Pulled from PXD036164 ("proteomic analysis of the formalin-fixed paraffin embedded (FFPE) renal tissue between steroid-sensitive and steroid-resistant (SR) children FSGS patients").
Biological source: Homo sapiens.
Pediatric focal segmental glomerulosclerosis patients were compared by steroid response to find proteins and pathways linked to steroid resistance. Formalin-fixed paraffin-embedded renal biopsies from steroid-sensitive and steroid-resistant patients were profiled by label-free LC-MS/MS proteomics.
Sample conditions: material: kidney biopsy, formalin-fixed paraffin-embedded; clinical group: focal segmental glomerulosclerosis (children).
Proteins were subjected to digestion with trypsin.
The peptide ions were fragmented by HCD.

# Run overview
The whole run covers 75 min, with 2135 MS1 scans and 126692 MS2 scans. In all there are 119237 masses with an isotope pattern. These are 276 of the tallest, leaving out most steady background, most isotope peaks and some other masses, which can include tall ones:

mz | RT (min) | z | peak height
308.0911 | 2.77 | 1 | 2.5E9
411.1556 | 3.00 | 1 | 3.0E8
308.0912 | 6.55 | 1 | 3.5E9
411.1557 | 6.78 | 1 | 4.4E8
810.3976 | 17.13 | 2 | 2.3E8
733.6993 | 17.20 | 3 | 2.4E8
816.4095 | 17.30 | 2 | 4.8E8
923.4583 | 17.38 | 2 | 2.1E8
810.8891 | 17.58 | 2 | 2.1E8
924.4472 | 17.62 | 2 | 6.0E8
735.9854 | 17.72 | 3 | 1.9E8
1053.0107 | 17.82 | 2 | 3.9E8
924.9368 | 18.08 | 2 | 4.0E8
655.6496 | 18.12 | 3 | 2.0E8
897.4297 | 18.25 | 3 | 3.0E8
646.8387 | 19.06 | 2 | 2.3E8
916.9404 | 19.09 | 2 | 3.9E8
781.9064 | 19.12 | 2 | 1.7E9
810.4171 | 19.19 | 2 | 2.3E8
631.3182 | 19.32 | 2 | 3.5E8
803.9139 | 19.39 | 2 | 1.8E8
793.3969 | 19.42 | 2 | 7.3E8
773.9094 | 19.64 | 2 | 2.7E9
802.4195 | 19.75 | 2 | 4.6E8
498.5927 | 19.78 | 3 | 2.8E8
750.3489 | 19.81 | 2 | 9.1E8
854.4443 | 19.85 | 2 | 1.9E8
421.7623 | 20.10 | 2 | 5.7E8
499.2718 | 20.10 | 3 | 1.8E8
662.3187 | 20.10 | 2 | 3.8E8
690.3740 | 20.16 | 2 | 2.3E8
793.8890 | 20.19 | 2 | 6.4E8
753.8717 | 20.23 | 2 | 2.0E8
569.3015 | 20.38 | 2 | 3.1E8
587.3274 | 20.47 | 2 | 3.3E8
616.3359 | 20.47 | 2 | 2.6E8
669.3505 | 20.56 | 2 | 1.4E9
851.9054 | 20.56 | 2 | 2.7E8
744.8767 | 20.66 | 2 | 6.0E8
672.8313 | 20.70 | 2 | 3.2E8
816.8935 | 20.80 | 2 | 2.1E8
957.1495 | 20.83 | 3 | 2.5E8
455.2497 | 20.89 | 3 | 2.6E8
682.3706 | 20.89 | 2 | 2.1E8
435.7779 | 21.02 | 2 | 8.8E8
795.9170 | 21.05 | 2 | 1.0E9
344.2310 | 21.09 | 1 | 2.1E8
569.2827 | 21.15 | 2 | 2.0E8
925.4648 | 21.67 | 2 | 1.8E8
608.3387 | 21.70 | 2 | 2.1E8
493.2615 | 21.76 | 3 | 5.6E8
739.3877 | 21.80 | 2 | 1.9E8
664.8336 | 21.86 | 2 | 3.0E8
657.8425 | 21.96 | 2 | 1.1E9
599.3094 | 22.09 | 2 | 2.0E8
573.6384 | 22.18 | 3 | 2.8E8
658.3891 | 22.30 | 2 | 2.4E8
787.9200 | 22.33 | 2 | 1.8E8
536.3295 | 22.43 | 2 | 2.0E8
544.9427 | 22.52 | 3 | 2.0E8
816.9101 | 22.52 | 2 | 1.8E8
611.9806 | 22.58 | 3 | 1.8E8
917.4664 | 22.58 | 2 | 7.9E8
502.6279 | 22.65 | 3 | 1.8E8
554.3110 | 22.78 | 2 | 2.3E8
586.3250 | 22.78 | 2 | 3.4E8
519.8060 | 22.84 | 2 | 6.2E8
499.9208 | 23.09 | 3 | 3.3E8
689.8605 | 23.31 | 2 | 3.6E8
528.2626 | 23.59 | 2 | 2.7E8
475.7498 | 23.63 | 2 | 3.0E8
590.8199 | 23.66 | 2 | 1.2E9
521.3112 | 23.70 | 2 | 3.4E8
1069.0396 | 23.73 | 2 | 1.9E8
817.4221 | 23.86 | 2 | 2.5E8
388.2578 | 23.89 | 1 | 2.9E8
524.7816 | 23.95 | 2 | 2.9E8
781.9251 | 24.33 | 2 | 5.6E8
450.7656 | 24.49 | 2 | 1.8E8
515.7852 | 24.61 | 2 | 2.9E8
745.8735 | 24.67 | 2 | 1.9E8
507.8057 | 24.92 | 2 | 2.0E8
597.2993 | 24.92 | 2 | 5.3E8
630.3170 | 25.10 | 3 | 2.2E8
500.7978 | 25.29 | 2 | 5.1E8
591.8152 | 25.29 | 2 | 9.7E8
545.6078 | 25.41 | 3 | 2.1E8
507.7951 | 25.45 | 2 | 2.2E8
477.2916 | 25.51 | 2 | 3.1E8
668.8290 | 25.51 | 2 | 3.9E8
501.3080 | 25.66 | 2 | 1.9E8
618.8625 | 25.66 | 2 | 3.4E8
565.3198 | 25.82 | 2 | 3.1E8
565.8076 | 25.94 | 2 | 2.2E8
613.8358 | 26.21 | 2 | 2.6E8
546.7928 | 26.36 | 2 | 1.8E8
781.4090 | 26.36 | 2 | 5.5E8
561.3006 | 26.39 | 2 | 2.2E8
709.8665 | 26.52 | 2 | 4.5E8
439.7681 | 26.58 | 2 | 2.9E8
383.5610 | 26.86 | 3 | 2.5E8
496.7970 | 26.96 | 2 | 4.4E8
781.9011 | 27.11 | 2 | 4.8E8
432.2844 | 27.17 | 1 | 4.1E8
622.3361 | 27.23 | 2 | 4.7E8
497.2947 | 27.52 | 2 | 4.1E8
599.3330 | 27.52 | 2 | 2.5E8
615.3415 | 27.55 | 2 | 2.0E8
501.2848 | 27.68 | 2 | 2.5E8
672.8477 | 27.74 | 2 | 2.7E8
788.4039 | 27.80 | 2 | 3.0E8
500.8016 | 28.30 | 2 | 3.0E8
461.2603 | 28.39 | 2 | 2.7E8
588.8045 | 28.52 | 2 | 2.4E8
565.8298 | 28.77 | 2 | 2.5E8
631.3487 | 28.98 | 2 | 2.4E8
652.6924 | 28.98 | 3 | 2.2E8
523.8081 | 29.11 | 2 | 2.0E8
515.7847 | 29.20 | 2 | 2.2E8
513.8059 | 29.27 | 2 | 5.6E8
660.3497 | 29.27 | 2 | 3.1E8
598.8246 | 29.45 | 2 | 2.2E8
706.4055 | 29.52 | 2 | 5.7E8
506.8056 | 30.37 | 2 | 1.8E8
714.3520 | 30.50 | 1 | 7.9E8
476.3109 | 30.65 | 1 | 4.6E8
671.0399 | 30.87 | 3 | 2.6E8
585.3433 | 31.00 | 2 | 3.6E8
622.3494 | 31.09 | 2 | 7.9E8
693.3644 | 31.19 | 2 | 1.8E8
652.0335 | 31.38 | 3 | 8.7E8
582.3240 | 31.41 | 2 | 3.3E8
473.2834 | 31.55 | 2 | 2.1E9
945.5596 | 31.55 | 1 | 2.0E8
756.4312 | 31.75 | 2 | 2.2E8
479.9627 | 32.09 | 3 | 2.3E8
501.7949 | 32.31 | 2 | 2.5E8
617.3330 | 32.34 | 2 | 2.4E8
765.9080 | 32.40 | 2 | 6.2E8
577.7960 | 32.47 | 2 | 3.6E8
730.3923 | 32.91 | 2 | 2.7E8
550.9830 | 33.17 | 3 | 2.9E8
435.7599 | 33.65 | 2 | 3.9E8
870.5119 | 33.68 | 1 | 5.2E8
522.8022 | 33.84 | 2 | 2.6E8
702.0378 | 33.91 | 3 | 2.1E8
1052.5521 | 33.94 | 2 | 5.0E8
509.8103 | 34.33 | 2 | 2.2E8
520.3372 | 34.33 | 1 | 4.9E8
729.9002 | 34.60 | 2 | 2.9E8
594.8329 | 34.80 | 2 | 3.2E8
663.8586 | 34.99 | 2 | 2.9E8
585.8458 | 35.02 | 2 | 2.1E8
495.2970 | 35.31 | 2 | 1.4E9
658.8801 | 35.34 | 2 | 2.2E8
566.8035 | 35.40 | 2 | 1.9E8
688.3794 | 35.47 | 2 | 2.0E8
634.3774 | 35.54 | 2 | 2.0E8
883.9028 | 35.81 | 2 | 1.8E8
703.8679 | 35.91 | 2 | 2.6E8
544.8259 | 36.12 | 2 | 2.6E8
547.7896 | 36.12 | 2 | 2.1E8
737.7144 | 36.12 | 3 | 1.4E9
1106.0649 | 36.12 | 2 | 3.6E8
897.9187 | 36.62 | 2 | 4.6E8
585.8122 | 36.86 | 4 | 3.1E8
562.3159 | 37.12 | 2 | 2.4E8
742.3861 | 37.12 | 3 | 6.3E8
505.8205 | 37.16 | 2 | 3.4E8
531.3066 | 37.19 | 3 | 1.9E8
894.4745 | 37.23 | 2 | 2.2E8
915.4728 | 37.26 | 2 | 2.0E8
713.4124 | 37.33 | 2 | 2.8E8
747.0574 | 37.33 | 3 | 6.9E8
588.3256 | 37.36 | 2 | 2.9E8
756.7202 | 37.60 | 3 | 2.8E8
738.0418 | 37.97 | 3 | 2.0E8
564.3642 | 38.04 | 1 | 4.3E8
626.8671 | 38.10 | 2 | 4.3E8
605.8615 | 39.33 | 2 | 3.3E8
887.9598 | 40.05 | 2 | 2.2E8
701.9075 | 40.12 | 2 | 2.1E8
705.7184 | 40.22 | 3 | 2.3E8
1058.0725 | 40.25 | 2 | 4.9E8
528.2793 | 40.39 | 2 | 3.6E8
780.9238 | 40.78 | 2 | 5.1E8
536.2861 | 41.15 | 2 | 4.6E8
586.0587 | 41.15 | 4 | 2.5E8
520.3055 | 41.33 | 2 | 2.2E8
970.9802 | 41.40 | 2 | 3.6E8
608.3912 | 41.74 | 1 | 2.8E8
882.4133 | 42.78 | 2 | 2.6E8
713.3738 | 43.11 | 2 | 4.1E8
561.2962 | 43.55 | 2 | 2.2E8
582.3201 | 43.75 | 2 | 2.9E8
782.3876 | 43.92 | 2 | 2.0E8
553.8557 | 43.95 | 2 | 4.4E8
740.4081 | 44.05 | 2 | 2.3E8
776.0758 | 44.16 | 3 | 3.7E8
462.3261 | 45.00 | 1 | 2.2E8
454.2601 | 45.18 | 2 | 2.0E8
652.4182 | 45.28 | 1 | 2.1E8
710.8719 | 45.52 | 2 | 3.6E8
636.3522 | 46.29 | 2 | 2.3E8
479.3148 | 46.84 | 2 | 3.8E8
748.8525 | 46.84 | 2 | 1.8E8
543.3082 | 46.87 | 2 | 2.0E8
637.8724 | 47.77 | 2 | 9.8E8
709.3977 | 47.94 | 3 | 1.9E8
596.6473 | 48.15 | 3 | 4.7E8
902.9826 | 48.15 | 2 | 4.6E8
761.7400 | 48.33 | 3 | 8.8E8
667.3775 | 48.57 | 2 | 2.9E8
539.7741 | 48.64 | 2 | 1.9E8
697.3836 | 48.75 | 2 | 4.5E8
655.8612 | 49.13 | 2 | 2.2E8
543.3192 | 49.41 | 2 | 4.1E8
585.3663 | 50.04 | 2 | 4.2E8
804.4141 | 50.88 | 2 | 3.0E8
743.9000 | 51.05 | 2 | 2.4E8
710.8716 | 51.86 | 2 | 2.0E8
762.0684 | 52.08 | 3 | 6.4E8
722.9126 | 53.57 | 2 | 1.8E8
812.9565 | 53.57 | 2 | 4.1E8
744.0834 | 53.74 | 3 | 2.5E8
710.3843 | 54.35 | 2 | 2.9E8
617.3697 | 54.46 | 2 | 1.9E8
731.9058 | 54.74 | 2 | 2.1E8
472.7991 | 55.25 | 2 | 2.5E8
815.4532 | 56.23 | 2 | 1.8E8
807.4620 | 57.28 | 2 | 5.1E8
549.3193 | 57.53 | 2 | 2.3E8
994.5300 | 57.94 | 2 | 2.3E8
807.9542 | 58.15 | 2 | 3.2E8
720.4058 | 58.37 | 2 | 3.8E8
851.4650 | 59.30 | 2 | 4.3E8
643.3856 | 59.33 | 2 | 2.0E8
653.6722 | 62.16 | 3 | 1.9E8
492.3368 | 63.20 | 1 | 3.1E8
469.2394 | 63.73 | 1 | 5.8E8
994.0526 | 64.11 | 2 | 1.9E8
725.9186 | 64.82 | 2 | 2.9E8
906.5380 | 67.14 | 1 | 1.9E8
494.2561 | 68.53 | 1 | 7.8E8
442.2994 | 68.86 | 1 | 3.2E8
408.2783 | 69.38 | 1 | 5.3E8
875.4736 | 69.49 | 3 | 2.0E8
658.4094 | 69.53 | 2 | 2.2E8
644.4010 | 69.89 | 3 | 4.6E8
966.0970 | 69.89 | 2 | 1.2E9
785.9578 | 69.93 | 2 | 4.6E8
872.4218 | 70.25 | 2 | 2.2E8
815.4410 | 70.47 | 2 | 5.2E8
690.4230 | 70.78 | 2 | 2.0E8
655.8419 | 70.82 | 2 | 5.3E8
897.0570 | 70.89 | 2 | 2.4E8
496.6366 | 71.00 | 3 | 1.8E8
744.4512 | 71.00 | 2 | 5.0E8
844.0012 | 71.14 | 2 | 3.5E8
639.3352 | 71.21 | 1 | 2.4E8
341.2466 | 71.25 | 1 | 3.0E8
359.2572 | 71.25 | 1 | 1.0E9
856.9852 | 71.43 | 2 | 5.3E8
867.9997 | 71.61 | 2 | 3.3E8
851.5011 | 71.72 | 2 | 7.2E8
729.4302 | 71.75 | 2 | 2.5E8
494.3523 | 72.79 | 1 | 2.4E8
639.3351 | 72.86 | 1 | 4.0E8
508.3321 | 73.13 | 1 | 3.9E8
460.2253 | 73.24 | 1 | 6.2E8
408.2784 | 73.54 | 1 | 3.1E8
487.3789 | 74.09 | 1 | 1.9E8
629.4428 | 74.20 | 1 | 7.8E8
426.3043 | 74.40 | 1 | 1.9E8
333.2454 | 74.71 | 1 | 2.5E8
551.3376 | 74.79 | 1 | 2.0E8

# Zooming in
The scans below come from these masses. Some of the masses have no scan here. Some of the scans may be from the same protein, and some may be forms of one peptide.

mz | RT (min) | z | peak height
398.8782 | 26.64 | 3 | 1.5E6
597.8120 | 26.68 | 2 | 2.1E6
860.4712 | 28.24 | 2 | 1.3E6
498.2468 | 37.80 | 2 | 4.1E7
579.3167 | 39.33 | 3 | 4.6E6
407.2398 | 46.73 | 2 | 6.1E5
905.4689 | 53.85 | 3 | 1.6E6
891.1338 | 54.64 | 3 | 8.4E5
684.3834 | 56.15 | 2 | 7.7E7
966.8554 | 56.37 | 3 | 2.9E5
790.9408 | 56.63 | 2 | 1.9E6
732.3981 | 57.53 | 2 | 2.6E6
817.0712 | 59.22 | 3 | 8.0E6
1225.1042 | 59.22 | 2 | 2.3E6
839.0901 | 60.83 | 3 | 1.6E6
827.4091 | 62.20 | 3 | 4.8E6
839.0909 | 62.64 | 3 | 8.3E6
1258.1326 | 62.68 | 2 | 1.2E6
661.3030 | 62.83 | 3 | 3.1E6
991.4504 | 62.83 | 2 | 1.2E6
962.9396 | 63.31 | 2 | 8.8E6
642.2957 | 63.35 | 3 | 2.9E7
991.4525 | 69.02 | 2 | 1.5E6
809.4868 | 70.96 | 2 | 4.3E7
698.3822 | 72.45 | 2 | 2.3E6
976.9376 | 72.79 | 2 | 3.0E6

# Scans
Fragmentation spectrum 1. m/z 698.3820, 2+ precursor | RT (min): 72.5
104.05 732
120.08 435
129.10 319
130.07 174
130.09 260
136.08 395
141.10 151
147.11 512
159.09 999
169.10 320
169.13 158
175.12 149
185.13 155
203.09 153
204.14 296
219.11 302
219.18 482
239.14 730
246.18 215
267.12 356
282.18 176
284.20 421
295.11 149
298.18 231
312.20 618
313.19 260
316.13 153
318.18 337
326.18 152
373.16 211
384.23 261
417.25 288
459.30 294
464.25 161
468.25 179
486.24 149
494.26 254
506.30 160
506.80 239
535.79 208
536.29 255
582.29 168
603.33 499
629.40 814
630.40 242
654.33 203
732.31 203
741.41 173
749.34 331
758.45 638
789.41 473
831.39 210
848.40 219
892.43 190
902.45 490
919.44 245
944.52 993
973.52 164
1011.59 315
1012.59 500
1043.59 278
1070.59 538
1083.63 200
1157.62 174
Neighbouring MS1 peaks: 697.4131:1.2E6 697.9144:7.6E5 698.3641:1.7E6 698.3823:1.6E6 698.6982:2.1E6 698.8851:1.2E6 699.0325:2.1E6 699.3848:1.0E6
Leading candidate: (+27.99)-LPSPALWWVNGK
Reliability: 0.85
From: Acyl-coenzyme A synthetase ACSM2B, mitochondrial (ACSM2B, Q68CK6) (or a close relative)
What each peak is:
147.11	y1+
204.14	y2+
318.18	y3+
417.25	y4+
603.33	y5+
789.41	y6+
1070.59	y9+
535.79	y9++
1157.62	y10+
239.14	b2+
326.18	b3+
494.26	b5+
129.10	y1-H2O+
130.09	y1-NH3+
298.18	a3+
282.18	internal PAL
159.09	immonium W
536.29	y9++ isotope

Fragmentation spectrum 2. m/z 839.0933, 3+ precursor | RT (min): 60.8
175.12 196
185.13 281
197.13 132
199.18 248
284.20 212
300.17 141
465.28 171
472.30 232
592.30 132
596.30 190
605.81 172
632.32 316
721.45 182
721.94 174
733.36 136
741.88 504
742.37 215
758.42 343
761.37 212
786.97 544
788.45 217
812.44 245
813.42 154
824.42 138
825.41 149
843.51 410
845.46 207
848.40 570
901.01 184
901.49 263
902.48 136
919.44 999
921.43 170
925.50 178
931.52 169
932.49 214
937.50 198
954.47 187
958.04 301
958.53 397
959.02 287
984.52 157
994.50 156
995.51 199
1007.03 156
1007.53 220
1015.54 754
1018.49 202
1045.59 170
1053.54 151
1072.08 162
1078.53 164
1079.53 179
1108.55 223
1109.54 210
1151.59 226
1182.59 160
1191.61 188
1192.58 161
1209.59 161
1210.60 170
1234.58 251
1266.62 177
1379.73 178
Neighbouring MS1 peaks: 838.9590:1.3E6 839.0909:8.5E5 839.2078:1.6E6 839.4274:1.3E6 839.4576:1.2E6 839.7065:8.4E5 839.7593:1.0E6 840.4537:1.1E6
Leading candidate: AIVAGDE(+57.02)VIQEVDTVASEC(+57.02)PSLR
Reliability: 0.40
Could also be: AIVAGD(+57.02)EVIQEVDTVASEC(+57.02)PSLR (0.30)
The fragments leave the site open.
From: Acyl-coenzyme A synthetase ACSM2B, mitochondrial (ACSM2B, Q68CK6) (or a close relative), if the peptide is right
What each peak is under the best match:
175.12	y1+
632.32	y5+
761.37	y6+
848.40	y7+
919.44	y8+
1018.49	y9+
1234.58	y11+
185.13	b2+
284.20	b3+
925.50	b9+
1182.59	b11+

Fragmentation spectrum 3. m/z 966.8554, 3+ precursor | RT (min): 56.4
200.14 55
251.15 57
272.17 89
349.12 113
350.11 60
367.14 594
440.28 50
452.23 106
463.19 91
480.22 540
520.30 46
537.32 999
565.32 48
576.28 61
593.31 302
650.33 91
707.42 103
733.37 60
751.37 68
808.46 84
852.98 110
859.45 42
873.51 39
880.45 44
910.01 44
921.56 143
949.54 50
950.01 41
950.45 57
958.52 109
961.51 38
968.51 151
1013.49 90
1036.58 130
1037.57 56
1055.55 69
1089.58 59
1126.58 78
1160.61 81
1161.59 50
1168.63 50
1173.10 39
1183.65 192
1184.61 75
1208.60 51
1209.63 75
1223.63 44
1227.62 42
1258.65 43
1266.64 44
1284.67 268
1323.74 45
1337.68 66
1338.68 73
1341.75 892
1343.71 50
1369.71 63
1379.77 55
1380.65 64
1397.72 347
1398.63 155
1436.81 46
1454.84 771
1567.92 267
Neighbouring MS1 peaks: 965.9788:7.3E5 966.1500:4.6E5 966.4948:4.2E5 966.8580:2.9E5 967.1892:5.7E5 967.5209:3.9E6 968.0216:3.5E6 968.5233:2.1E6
Leading candidate: AKAIVAGDEVIQEVDTVASEC(+57.02)PSLRIK
Reliability: 0.60
From: Acyl-coenzyme A synthetase ACSM2B, mitochondrial (ACSM2B, Q68CK6) (or a close relative), if the peptide is right
What each peak is:
873.51	y7+
1089.58	y9+
1160.61	y10+
1173.10	y21++
1208.60	y22++
200.14	b2+
1343.71	y12-NH3+
Another precursor seems to contribute: DNHLLGTFDLTGIPPAPR (2+, m/z 967.52): y2+ 272.17, b3+ 367.14, b4+ 480.22, y5+ 537.32, b5+ 593.31, y7+ 707.42, b7+ 751.37, y9+ 921.56, y10+ 1036.58, y11+ 1183.65, b13+ 1397.72

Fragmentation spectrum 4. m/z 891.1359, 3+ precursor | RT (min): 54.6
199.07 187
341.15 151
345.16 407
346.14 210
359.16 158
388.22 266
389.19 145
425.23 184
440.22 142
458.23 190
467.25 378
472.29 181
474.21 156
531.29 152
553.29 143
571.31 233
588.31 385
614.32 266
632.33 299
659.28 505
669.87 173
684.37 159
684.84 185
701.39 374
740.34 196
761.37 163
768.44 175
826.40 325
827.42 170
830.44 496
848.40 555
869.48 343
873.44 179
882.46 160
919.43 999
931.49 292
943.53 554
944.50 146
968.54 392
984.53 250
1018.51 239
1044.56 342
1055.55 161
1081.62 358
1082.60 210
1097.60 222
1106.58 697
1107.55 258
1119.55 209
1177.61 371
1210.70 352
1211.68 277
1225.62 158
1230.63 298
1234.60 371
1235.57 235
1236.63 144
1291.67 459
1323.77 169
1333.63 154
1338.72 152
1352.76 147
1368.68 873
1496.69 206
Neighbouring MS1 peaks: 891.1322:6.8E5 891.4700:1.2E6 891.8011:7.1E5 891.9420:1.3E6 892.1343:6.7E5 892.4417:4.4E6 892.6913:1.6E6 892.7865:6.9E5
Leading candidate: no confident match

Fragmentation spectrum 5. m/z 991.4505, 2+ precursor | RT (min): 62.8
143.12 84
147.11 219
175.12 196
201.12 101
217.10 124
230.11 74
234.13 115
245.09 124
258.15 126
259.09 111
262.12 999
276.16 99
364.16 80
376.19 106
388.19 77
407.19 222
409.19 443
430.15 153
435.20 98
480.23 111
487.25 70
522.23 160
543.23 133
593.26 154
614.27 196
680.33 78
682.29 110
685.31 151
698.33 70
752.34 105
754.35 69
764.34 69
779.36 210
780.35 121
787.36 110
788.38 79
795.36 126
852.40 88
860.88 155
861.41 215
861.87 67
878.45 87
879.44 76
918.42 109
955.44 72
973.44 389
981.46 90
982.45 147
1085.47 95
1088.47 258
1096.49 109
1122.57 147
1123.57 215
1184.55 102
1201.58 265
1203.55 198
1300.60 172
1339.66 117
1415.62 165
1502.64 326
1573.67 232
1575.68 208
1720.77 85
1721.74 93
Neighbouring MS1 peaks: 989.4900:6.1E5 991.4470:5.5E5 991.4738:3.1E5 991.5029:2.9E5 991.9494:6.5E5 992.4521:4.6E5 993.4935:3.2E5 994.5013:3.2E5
Leading candidate: FNFASDVLDH(+57.02)WADMEK
Reliability: 0.90
From: Acyl-coenzyme A synthetase ACSM2B, mitochondrial (ACSM2B, Q68CK6) (or a close relative)
What each peak is:
147.11	y1+
276.16	y2+
407.19	y3+
522.23	y4+
593.26	y5+
973.44	y7+
1088.47	y8+
1300.60	y10+
1415.62	y11+
1502.64	y12+
1573.67	y13+
787.36	y13++
1720.77	y14+
860.88	y14++
262.12	b2+
409.19	b3+
480.23	b4+
682.29	b6+
1203.55	b10+
1575.68	b13+
258.15	y2-H2O+
245.09	b2-NH3+
234.13	a2+
982.45	precursor-H2O++

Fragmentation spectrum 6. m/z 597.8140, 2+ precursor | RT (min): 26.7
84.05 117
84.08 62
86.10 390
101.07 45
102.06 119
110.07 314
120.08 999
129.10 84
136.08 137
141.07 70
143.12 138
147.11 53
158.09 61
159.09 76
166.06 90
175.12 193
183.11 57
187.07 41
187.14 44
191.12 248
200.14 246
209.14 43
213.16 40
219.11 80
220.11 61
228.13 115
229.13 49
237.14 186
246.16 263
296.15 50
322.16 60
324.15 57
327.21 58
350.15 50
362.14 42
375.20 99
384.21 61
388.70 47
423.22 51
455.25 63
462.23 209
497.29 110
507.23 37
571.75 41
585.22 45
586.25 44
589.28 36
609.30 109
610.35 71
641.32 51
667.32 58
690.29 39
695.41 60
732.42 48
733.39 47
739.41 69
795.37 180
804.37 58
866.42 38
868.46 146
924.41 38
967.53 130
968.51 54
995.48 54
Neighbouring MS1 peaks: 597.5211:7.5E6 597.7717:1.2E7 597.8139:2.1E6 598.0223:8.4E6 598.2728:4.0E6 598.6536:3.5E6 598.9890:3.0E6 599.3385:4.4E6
Leading candidate: not identified

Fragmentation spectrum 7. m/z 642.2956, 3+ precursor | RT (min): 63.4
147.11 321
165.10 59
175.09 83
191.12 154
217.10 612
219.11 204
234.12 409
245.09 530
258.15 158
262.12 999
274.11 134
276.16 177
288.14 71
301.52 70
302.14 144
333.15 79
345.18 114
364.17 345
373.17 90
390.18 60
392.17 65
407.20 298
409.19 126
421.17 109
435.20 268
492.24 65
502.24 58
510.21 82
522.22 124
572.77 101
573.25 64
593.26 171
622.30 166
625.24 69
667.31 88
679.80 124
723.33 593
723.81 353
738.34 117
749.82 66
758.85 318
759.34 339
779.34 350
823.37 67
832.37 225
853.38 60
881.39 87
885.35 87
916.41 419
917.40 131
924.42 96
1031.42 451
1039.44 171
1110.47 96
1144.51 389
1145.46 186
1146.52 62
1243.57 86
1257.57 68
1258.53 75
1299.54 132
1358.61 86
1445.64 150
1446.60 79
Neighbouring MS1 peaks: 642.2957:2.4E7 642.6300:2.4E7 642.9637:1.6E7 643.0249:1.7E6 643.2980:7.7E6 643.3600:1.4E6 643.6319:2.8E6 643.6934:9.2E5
Against scan 5, the neutral mass is about 57.02 Da lighter. The peaks in common include that scan's b2+, b3+, y1+, y2+, y3+, y4+ and y5+. Moved by the same mass: that scan's b10+ to 1146.52, y7+ to 916.41, y8+ to 1031.42, y10+ to 1243.57, y11+ to 1358.61.
Leading candidate: FNFASDVLDHWADMEK
Reliability: 0.99
From: Acyl-coenzyme A synthetase ACSM2B, mitochondrial (ACSM2B, Q68CK6) (or a close relative)
What each peak is:
147.11	y1+
276.16	y2+
407.20	y3+
522.22	y4+
593.26	y5+
779.34	y6+
390.18	y6++
916.41	y7+
1031.42	y8+
1144.51	y9+
572.77	y9++
1243.57	y10+
622.30	y10++
1358.61	y11+
679.80	y11++
1445.64	y12+
723.33	y12++
758.85	y13++
832.37	y14++
262.12	b2+
409.19	b3+
1146.52	b10+
258.15	y2-H2O+
288.14	y5-H2O++
749.82	y13-H2O++
823.37	y14-H2O++
245.09	b2-NH3+
392.17	b3-NH3+
881.39	b15-NH3++
234.12	a2+
191.12	internal FA-CO
219.11	internal FA
274.11	internal ASD
302.14	internal SDV
373.17	internal ASDV
421.17	internal FASD
510.21	internal DHWA
759.34	y13++ isotope

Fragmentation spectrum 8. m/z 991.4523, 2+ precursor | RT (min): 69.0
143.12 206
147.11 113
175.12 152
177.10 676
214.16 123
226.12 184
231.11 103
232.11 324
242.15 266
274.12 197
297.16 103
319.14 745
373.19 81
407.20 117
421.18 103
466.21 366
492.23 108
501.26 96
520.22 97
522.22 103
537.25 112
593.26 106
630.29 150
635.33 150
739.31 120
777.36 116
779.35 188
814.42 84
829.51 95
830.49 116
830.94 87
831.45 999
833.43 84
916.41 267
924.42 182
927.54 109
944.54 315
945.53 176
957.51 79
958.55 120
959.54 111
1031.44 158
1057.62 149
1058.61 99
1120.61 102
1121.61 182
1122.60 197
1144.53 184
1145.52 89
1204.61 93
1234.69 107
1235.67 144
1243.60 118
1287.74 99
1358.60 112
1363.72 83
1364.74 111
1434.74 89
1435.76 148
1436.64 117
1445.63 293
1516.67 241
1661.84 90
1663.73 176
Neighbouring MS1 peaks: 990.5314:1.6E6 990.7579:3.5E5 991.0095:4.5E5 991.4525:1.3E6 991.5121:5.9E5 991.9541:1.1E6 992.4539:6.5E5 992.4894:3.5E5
Same precursor as scan 5, but 6 min later. A modification may sit on another residue here, which would move the fragments between the two sites. Recurring here: that scan's y1+, y3+, y4+ and y5+.
Leading candidate: (+57.02)-FNFASDVLDHWADMEK
Reliability: 0.75
From: Acyl-coenzyme A synthetase ACSM2B, mitochondrial (ACSM2B, Q68CK6) (or a close relative), if the peptide is right
What each peak is:
147.11	y1+
407.20	y3+
522.22	y4+
593.26	y5+
779.35	y6+
916.41	y7+
1031.44	y8+
1358.60	y11+
1445.63	y12+
1516.67	y13+
1663.73	y14+
319.14	b2+
466.21	b3+
537.25	b4+
739.31	b6+
520.22	b4-NH3+
177.10	a1+

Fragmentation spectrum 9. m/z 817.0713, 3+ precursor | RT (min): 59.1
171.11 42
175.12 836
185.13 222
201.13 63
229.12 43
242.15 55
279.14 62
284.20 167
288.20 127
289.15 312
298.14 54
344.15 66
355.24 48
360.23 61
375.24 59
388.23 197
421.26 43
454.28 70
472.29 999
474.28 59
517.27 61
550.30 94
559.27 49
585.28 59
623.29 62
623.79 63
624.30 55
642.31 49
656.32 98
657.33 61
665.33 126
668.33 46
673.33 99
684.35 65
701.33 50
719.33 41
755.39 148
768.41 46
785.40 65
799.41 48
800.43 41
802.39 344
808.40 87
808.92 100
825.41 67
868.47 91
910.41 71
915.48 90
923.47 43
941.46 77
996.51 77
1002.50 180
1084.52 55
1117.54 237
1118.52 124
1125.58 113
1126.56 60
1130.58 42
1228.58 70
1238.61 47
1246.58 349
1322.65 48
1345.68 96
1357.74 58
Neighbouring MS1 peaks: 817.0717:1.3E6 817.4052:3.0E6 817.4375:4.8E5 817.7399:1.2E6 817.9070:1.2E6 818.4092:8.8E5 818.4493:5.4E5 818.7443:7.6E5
Leading candidate: AIVAGDEVIQEVDTVASEC(+47.98)PSLR
Reliability: 0.90
From: Acyl-coenzyme A synthetase ACSM2B, mitochondrial (ACSM2B, Q68CK6) (or a close relative)
What each peak is:
175.12	y1+
288.20	y2+
375.24	y3+
472.29	y4+
623.29	y5+
910.41	y8+
185.13	b2+
284.20	b3+
355.24	b4+
656.32	b7+
755.39	b8+
868.47	b9+
1125.58	b11+
454.28	y4-H2O+
1322.65	b13-NH3+
171.11	internal VA
201.13	internal TV
229.12	internal EV
242.15	internal IQ
344.15	internal DEV

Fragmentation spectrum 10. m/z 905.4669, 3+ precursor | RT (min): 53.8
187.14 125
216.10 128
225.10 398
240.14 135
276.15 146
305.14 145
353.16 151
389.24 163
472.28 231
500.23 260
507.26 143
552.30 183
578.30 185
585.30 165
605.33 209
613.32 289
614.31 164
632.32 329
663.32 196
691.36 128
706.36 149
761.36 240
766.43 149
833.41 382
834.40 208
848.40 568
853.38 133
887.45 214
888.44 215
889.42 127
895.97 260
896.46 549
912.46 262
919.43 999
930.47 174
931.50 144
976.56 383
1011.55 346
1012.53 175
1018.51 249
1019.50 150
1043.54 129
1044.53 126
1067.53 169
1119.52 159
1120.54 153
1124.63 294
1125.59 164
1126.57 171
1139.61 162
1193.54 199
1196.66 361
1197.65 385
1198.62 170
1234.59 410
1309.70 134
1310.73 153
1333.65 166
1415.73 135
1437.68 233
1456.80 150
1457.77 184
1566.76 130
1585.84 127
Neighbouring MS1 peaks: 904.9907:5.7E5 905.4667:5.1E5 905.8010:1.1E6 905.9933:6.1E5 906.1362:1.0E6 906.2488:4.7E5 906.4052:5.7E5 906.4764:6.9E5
Leading candidate: unassigned

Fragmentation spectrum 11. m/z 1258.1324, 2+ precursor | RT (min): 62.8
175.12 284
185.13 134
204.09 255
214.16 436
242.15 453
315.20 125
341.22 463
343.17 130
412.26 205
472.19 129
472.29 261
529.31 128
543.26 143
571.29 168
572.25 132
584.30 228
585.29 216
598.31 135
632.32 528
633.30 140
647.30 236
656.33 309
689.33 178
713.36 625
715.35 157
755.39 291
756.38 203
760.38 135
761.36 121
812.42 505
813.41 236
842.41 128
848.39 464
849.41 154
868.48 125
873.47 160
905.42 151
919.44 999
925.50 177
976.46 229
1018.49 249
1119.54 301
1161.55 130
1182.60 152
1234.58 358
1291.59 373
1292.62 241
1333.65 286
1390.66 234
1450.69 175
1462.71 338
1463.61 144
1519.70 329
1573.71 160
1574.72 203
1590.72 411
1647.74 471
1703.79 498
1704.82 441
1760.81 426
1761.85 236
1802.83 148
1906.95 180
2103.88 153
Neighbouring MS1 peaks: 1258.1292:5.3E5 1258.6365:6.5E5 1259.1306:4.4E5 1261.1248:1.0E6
Leading candidate: (+57.02)-AIVAGDEVIQEVDTVASEC(+57.02)PSLR
Reliability: 0.75
From: Acyl-coenzyme A synthetase ACSM2B, mitochondrial (ACSM2B, Q68CK6) (or a close relative), if the peptide is right
What each peak is:
175.12	y1+
472.29	y4+
632.32	y5+
761.36	y6+
848.39	y7+
919.44	y8+
1018.49	y9+
1119.54	y10+
1234.58	y11+
1333.65	y12+
1590.72	y14+
242.15	b2+
341.22	b3+
412.26	b4+
584.30	b6+
713.36	b7+
812.42	b8+
925.50	b9+
1182.60	b11+
1573.71	y14-NH3+
214.16	a2+
1574.72	y14-NH3+ isotope

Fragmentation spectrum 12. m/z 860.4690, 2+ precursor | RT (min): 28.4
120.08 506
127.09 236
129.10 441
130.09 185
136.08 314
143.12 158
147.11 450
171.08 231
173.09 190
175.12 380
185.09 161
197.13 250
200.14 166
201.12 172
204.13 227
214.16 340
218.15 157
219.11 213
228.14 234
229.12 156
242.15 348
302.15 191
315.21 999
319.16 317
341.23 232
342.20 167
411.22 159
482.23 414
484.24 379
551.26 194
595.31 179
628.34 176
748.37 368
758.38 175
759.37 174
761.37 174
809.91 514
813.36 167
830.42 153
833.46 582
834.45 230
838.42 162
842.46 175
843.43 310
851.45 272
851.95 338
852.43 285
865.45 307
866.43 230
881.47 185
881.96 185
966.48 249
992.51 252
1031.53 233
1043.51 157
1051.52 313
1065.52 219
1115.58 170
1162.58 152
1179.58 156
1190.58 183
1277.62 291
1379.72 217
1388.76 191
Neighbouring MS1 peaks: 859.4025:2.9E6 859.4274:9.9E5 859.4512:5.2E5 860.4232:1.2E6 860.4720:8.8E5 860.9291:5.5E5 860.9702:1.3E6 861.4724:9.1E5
Leading candidate: QLVSLQWGHQEVPAK
Reliability: 0.99
From: Acyl-coenzyme A synthetase ACSM2B, mitochondrial (ACSM2B, Q68CK6) (or a close relative)
What each peak is:
147.11	y1+
218.15	y2+
315.21	y3+
865.45	y8+
1051.52	y9+
1179.58	y10+
1379.72	y12+
242.15	b2+
129.10	y1-H2O+
130.09	y1-NH3+
200.14	y2-H2O+
201.12	y2-NH3+
1162.58	y10-NH3+
411.22	b4-NH3+
1031.53	b9-H2O+
214.16	a2+
851.45	precursor-H2O++
851.95	precursor-NH3++

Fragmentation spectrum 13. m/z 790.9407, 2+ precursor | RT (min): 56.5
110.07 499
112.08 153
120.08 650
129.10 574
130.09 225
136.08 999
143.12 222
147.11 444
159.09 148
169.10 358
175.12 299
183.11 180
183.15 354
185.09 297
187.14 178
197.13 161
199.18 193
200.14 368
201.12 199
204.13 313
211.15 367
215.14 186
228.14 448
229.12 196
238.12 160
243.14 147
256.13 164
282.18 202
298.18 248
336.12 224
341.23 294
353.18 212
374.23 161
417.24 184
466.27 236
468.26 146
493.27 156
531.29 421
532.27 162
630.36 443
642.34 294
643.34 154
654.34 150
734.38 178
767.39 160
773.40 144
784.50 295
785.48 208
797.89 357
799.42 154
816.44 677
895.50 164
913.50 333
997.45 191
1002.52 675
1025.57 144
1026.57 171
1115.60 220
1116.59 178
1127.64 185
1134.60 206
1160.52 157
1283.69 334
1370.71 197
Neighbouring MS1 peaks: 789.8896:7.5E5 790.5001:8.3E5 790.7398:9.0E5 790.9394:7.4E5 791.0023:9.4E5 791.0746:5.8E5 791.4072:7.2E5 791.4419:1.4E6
Leading candidate: LPSPALWWVNGK(+27.99)GK
Reliability: 0.85
From: Acyl-coenzyme A synthetase ACSM2B, mitochondrial (ACSM2B, Q68CK6) (or a close relative)
What each peak is:
147.11	y1+
204.13	y2+
417.24	y4+
531.29	y5+
630.36	y6+
816.44	y7+
1002.52	y8+
1115.60	y9+
1283.69	y11+
642.34	y11++
1370.71	y12+
211.15	b2+
298.18	b3+
466.27	b5+
129.10	y1-H2O+
130.09	y1-NH3+
799.42	y7-NH3+
183.15	a2+
238.12	internal SPA-H2O
256.13	internal SPA
282.18	internal PAL
353.18	internal PSPA
159.09	immonium W

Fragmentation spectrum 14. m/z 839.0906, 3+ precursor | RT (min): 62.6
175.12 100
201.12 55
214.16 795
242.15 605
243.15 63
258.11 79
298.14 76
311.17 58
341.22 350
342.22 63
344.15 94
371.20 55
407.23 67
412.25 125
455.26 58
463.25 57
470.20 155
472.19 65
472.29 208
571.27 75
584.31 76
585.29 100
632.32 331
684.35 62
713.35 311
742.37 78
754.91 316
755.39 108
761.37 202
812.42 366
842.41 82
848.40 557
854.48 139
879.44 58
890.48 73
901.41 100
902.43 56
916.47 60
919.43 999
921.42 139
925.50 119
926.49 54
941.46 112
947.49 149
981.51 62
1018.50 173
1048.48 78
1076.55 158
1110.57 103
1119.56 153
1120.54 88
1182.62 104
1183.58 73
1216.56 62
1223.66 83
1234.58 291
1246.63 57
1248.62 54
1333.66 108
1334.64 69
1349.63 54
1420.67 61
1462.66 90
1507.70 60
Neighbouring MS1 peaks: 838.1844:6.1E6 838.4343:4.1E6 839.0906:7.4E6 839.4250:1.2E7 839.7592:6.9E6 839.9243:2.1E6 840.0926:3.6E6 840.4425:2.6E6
Leading candidate: (+57.02)-AIVAGDEVIQEVDTVASEC(+57.02)PSLR
Reliability: 0.75
From: Acyl-coenzyme A synthetase ACSM2B, mitochondrial (ACSM2B, Q68CK6) (or a close relative), if the peptide is right
What each peak is:
175.12	y1+
472.29	y4+
632.32	y5+
761.37	y6+
848.40	y7+
919.43	y8+
1018.50	y9+
1119.56	y10+
1234.58	y11+
1333.66	y12+
242.15	b2+
341.22	b3+
412.25	b4+
584.31	b6+
713.35	b7+
812.42	b8+
925.50	b9+
1182.62	b11+
455.26	y4-NH3+
1216.56	y11-H2O+
214.16	a2+
201.12	internal TV
258.11	internal QE
344.15	internal DEV
371.20	internal IQE

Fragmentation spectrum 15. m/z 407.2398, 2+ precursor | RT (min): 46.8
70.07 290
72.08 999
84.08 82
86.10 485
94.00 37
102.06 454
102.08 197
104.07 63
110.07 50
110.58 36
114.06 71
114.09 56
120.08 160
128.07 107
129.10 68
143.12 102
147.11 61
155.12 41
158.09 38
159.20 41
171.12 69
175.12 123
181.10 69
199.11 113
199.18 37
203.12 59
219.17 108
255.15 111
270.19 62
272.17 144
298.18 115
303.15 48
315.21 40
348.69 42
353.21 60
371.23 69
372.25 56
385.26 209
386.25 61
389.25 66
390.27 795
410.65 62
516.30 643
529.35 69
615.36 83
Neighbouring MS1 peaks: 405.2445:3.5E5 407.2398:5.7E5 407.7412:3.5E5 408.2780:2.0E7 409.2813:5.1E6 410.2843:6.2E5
Leading candidate: (+27.99)-VAVMLPR
Reliability: 0.90
From: Acyl-coenzyme A synthetase ACSM2B, mitochondrial (ACSM2B, Q68CK6)
What each peak is:
175.12	y1+
272.17	y2+
385.26	y3+
516.30	y4+
615.36	y5+
128.07	b1+
199.11	b2+
298.18	b3+
158.09	y1-NH3+
255.15	y2-NH3+
181.10	b2-H2O+
171.12	a2+
270.19	a3+
70.07	immonium P
72.08	immonium V
86.10	immonium L/I

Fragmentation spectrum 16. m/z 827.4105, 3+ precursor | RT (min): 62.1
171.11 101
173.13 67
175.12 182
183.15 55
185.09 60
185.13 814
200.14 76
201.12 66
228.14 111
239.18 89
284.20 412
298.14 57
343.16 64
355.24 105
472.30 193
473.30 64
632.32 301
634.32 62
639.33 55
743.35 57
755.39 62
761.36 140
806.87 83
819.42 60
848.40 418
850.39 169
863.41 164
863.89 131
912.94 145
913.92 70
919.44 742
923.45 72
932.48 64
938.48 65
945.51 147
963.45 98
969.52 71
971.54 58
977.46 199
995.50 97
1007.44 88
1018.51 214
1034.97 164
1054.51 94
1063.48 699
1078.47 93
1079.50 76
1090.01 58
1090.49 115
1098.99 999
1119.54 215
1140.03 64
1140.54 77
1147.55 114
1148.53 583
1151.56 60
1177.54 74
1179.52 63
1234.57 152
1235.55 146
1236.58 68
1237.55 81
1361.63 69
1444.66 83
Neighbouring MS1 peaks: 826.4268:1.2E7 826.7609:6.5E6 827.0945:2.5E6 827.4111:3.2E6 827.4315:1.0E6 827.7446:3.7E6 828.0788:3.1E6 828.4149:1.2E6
Relative to scan 9, the neutral mass is about 31.02 Da heavier. Recurring here: that scan's b2+, b3+, b4+, b8+ and y1+.
Leading candidate: AIVAGDEVIQEVDTVASEC(+57.02)PSLR plus a sodium ion in place of a proton (+21.982 Da), site not determined
Reliability: 0.90
From: Acyl-coenzyme A synthetase ACSM2B, mitochondrial (ACSM2B, Q68CK6) (or a close relative)
What each peak is:
175.12	y1+
632.32	y5+
761.36	y6+
848.40	y7+
919.44	y8+
1018.51	y9+
1119.54	y10+
1234.57	y11+
806.87	y14++
863.41	y15++
912.94	y16++
977.46	y17++
1034.97	y18++
1063.48	y19++
1098.99	y20++
1148.53	y21++
185.13	b2+
284.20	b3+
355.24	b4+
755.39	b8+
1147.55	b11+
228.14	y4-NH3++
743.35	y6-H2O+
1090.01	y20-H2O++
1090.49	y20-NH3++
1140.03	y21-NH3++
171.11	internal VA
173.13	internal TV-CO
185.09	internal PS
201.12	internal TV
343.16	internal VAGD

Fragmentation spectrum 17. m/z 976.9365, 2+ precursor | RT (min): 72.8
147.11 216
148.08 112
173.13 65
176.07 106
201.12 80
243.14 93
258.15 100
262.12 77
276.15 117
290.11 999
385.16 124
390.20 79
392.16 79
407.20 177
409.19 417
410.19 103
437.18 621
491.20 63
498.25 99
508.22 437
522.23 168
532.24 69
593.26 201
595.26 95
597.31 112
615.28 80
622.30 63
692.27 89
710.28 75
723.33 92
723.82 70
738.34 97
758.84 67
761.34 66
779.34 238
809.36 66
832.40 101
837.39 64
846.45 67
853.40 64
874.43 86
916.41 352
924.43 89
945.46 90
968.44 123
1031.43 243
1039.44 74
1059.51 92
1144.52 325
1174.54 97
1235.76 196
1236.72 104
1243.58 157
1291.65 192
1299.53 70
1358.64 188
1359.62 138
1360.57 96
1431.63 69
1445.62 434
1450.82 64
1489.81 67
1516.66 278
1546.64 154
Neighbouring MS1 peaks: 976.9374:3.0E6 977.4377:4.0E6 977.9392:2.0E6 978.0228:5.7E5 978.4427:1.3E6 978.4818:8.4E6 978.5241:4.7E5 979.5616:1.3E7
Relative to scan 7, this peptide measures about 27.99 Da heavier. Recurring here: that scan's y7+, y8+, y9+, y10+, y10++, y12+, y12++ and y13++. Shifted by that mass: scan 7's b2+ to 290.11, b3+ to 437.18.
Leading candidate: (+27.99)-FNFASDVLDHWADMEK
Reliability: 0.90
From: Acyl-coenzyme A synthetase ACSM2B, mitochondrial (ACSM2B, Q68CK6) (or a close relative)
What each peak is:
147.11	y1+
276.15	y2+
407.20	y3+
522.23	y4+
593.26	y5+
779.34	y6+
916.41	y7+
1031.43	y8+
1144.52	y9+
1243.58	y10+
622.30	y10++
1445.62	y12+
723.33	y12++
1516.66	y13+
758.84	y13++
176.07	b1+
290.11	b2+
437.18	b3+
508.22	b4+
595.26	b5+
710.28	b6+
809.36	b7+
1431.63	b12+
1546.64	b13+
258.15	y2-H2O+
491.20	b4-NH3+
692.27	b6-H2O+
148.08	a1+
262.12	a2+
409.19	a3+

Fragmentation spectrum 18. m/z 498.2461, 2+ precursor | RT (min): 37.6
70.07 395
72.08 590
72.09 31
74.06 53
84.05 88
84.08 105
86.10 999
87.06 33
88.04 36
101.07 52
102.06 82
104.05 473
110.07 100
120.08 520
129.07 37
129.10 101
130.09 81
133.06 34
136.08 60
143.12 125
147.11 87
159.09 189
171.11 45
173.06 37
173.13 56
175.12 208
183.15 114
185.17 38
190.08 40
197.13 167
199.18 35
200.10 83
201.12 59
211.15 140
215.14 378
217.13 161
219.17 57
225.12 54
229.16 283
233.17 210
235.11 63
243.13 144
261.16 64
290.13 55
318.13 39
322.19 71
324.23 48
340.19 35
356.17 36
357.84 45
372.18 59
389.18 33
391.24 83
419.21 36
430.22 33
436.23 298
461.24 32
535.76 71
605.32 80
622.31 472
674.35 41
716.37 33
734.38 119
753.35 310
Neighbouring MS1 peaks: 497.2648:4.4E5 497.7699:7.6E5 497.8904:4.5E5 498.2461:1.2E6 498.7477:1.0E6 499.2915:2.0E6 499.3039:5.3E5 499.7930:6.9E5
Leading candidate: ELMWNFR
Reliability: 0.98
From: Acyl-coenzyme A synthetase ACSM2B, mitochondrial (ACSM2B, Q68CK6) (or a close relative)
What each peak is:
175.12	y1+
322.19	y2+
436.23	y3+
622.31	y4+
753.35	y5+
243.13	b2+
419.21	y3-NH3+
225.12	b2-H2O+
356.17	b3-H2O+
102.06	a1+
215.14	a2+
290.13	internal MW-CO
318.13	internal MW
84.05	immonium E-H2O
86.10	immonium L/I
87.06	immonium N
104.05	immonium M
120.08	immonium F
159.09	immonium W

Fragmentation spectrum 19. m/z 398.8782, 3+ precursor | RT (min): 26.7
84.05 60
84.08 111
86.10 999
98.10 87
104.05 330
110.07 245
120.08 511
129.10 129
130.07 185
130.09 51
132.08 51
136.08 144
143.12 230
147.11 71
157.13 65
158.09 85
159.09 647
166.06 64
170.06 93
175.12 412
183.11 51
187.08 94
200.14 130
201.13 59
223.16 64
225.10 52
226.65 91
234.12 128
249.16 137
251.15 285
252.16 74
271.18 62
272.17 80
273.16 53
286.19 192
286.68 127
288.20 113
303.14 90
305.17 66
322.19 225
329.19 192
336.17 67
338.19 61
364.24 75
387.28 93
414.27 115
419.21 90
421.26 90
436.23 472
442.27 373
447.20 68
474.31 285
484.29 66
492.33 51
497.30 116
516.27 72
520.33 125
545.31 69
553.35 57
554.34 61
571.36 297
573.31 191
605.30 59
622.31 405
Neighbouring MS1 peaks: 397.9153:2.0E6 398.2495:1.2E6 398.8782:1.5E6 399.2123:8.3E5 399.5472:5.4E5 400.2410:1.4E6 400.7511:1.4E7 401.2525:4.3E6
Compared with scan 18, the neutral mass is about 199.14 Da heavier. The peaks in common include scan 18's y1+, y2+, y3+ and y4+. Moved by the same mass: that scan's b2+ to 442.27 (b4+ here).
Leading candidate: GK(+14.02)ELMWNFR
Reliability: 0.85
From: Acyl-coenzyme A synthetase ACSM2B, mitochondrial (ACSM2B, Q68CK6) (or a close relative)
What each peak is:
175.12	y1+
322.19	y2+
436.23	y3+
622.31	y4+
200.14	b2+
329.19	b3+
442.27	b4+
573.31	b5+
158.09	y1-NH3+
305.17	y2-NH3+
419.21	y3-NH3+
605.30	y4-NH3+
303.14	y4-NH3++
183.11	b2-NH3+
414.27	a4+
84.05	immonium E-H2O
86.10	immonium L/I
104.05	immonium M
120.08	immonium F
159.09	immonium W

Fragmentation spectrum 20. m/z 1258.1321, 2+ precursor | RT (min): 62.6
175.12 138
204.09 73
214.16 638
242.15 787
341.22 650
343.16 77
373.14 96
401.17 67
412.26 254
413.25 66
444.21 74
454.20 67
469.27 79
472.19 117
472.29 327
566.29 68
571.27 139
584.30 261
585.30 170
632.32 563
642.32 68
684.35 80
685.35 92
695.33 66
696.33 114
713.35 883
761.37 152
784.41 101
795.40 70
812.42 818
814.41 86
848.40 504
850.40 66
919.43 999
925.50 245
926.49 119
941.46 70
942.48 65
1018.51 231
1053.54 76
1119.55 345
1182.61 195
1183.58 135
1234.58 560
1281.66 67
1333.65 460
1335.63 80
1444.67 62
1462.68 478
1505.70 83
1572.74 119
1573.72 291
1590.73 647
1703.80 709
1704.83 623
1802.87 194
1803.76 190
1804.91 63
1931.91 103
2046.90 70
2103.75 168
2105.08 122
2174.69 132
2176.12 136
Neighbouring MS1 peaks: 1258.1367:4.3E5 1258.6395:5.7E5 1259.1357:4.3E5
Relative to scan 16, this peptide measures about 35.04 Da heavier. Recurring here: scan 16's y1+, y5+, y6+, y7+, y8+, y9+, y10+ and y11+. Shifted by that mass: scan 16's b11+ to 1182.61.
Leading candidate: (+57.02)-AIVAGDEVIQEVDTVASEC(+57.02)PSLR
Reliability: 0.70
From: Acyl-coenzyme A synthetase ACSM2B, mitochondrial (ACSM2B, Q68CK6) (or a close relative), if the peptide is right
What each peak is:
175.12	y1+
472.29	y4+
632.32	y5+
761.37	y6+
848.40	y7+
919.43	y8+
1018.51	y9+
1119.55	y10+
1234.58	y11+
1333.65	y12+
1462.68	y13+
1590.73	y14+
242.15	b2+
341.22	b3+
412.26	b4+
469.27	b5+
584.30	b6+
713.35	b7+
812.42	b8+
925.50	b9+
1182.61	b11+
1281.66	b12+
1444.67	y13-H2O+
1572.74	y14-H2O+
1573.72	y14-NH3+
566.29	b6-H2O+
695.33	b7-H2O+
214.16	a2+
685.35	a7+
343.16	internal VAGD
373.14	internal AGDE
401.17	internal GDEV

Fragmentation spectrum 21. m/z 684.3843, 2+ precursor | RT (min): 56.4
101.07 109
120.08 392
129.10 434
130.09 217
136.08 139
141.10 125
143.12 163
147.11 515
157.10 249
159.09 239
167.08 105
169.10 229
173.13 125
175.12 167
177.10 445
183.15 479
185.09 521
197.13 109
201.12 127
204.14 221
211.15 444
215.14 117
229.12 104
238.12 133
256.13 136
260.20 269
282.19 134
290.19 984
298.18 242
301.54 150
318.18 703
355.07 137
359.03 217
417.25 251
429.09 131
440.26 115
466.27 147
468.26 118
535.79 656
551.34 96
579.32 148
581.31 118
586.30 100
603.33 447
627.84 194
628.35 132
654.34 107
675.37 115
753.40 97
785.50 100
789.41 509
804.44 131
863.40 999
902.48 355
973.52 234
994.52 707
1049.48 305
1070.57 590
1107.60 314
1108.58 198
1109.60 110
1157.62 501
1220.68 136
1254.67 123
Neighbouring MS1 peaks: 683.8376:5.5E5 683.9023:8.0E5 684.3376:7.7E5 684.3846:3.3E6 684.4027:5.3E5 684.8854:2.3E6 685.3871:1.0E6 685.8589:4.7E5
Relative to scan 1, the neutral mass is about 28.00 Da lighter. The peaks in common include that scan's y2+, y3+, y4+, y5+, y6+, y9+, y9++ and y10+. Moved by the same mass: scan 1's b2+ to 211.15, b3+ to 298.18, b5+ to 466.27.
Leading candidate: LPSPALWWVNGK
Reliability: 0.99
From: Acyl-coenzyme A synthetase ACSM2B, mitochondrial (ACSM2B, Q68CK6) (or a close relative)
What each peak is:
147.11	y1+
204.14	y2+
318.18	y3+
417.25	y4+
603.33	y5+
789.41	y6+
902.48	y7+
973.52	y8+
1070.57	y9+
535.79	y9++
1157.62	y10+
579.32	y10++
1254.67	y11+
627.84	y11++
211.15	b2+
298.18	b3+
466.27	b5+
129.10	y1-H2O+
130.09	y1-NH3+
586.30	y5-NH3+
183.15	a2+
675.37	precursor-H2O++
141.10	internal PA-CO
157.10	internal PS-CO
167.08	internal PS-H2O
169.10	internal PA
185.09	internal PS
238.12	internal SPA-H2O
256.13	internal SPA
282.19	internal PAL
654.34	internal PALWW
159.09	immonium W

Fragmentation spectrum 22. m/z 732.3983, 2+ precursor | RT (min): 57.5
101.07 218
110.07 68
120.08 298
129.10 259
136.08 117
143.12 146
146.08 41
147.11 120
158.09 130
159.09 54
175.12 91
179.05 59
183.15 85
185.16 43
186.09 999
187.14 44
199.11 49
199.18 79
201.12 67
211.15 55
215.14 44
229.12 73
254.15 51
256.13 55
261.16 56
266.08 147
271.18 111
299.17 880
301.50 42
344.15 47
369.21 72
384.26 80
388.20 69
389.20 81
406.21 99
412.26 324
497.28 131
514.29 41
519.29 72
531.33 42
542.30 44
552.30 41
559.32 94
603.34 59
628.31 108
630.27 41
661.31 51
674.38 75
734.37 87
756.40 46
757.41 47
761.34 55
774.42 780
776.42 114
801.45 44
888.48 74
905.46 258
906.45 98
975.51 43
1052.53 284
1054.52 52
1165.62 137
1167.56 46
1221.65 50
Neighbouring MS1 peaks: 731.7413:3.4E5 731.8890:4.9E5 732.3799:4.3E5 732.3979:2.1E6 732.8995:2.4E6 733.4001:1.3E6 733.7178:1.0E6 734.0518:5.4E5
Leading candidate: (+57.02)-AGLIFMPGTIQMK
Reliability: 0.70
From: Acyl-coenzyme A synthetase ACSM2B, mitochondrial (ACSM2B, Q68CK6) (or a close relative), if the peptide is right
What each peak is:
147.11	y1+
406.21	y3+
519.29	y4+
774.42	y7+
905.46	y8+
1052.53	y9+
1165.62	y10+
186.09	b2+
299.17	b3+
412.26	b4+
559.32	b5+
129.10	y1-H2O+
388.20	y3-H2O+
101.07	a1+
158.09	a2+
271.18	a3+
531.33	a5+
187.14	internal TI-CO
215.14	internal TI
256.13	internal PGT
261.16	internal IF
497.28	internal PGTIQ
120.08	immonium F

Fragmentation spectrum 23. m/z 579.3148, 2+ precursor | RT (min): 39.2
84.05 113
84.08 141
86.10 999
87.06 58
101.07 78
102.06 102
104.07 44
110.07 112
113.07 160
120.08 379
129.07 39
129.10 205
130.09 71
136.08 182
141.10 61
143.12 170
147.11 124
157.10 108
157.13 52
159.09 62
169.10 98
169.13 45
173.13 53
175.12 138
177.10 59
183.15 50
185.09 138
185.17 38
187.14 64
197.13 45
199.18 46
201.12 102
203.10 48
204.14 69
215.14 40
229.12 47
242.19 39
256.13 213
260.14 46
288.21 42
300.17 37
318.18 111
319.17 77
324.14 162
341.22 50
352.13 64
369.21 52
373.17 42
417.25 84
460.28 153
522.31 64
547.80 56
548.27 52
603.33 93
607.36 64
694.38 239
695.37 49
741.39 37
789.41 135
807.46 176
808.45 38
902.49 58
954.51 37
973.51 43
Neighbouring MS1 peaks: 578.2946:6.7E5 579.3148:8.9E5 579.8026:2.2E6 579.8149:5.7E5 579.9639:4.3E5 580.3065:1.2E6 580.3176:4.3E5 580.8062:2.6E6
Relative to scan 21, this peptide measures about 210.14 Da lighter. The peaks in common include scan 21's y1+, y2+, y3+, y4+, y5+, y6+, y7+ and y8+. Moved by the same mass: scan 21's b5+ to 256.13 (b3+ here).
Leading candidate: SPALWWVNGK
Reliability: 0.99
From: Acyl-coenzyme A synthetase ACSM2B, mitochondrial (ACSM2B, Q68CK6) (or a close relative)
What each peak is:
147.11	y1+
204.14	y2+
318.18	y3+
417.25	y4+
603.33	y5+
789.41	y6+
902.49	y7+
973.51	y8+
185.09	b2+
256.13	b3+
369.21	b4+
741.39	b6+
129.10	y1-H2O+
130.09	y1-NH3+
300.17	y3-H2O+
157.10	a2+
341.22	a4+
84.08	immonium K-NH3
86.10	immonium L/I
87.06	immonium N
159.09	immonium W

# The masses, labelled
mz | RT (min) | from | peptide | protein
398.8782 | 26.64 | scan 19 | GK(+14.02)ELMWNFR | ACSM2B (or a close relative)
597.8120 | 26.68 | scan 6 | unknown | -
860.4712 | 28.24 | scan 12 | QLVSLQWGHQEVPAK | ACSM2B (or a close relative)
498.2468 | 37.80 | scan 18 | ELMWNFR | ACSM2B (or a close relative)
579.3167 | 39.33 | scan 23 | SPALWWVNGK | ACSM2B (or a close relative)
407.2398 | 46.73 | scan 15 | (+27.99)-VAVMLPR | ACSM2B
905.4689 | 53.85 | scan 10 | unknown | -
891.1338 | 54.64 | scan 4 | unknown | -
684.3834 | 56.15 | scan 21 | LPSPALWWVNGK | ACSM2B (or a close relative)
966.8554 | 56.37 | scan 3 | AKAIVAGDEVIQEVDTVASEC(+57.02)PSLRIK (uncertain) | ACSM2B (or a close relative), if the peptide is right
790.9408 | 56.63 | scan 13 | LPSPALWWVNGK(+27.99)GK | ACSM2B (or a close relative)
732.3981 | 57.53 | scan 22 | (+57.02)-AGLIFMPGTIQMK (uncertain) | ACSM2B (or a close relative), if the peptide is right
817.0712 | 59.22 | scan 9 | AIVAGDEVIQEVDTVASEC(+47.98)PSLR | ACSM2B (or a close relative)
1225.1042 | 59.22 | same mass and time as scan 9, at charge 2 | AIVAGDEVIQEVDTVASEC(+47.98)PSLR | ACSM2B (or a close relative)
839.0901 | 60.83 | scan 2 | AIVAGDE(+57.02)VIQEVDTVASEC(+57.02)PSLR (only a guess) | ACSM2B (or a close relative), if the peptide is right
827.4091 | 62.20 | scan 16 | AIVAGDEVIQEVDTVASEC(+57.02)PSLR and a sodium ion in place of a proton (+21.982 Da), position not fixed by the fragments | ACSM2B (or a close relative)
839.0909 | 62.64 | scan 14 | (+57.02)-AIVAGDEVIQEVDTVASEC(+57.02)PSLR (uncertain) | ACSM2B (or a close relative), if the peptide is right
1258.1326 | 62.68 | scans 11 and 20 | (+57.02)-AIVAGDEVIQEVDTVASEC(+57.02)PSLR (uncertain) | ACSM2B (or a close relative), if the peptide is right
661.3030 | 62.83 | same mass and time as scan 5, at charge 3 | FNFASDVLDH(+57.02)WADMEK | ACSM2B (or a close relative)
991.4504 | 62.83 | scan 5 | FNFASDVLDH(+57.02)WADMEK | ACSM2B (or a close relative)
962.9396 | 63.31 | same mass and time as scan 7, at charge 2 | FNFASDVLDHWADMEK | ACSM2B (or a close relative)
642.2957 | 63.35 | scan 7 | FNFASDVLDHWADMEK | ACSM2B (or a close relative)
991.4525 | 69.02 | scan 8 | (+57.02)-FNFASDVLDHWADMEK (uncertain) | ACSM2B (or a close relative), if the peptide is right
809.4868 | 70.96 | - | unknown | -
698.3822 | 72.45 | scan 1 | (+27.99)-LPSPALWWVNGK | ACSM2B (or a close relative)
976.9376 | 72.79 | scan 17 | (+27.99)-FNFASDVLDHWADMEK | ACSM2B (or a close relative)

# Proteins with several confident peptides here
- Scans 1, 5, 7, 9, 12, 13, 15, 16, 17, 18, 19, 21 and 23: 9 peptides of Acyl-coenzyme A synthetase ACSM2B, mitochondrial (ACSM2B, Q68CK6). These scans cover residues 29-59, 64-84, 109-115 and 156-178 of its 577 residues. 8 of the peptides could also come from a close relative. Scans 2, 3, 8, 11, 14, 20 and 22 may belong here too.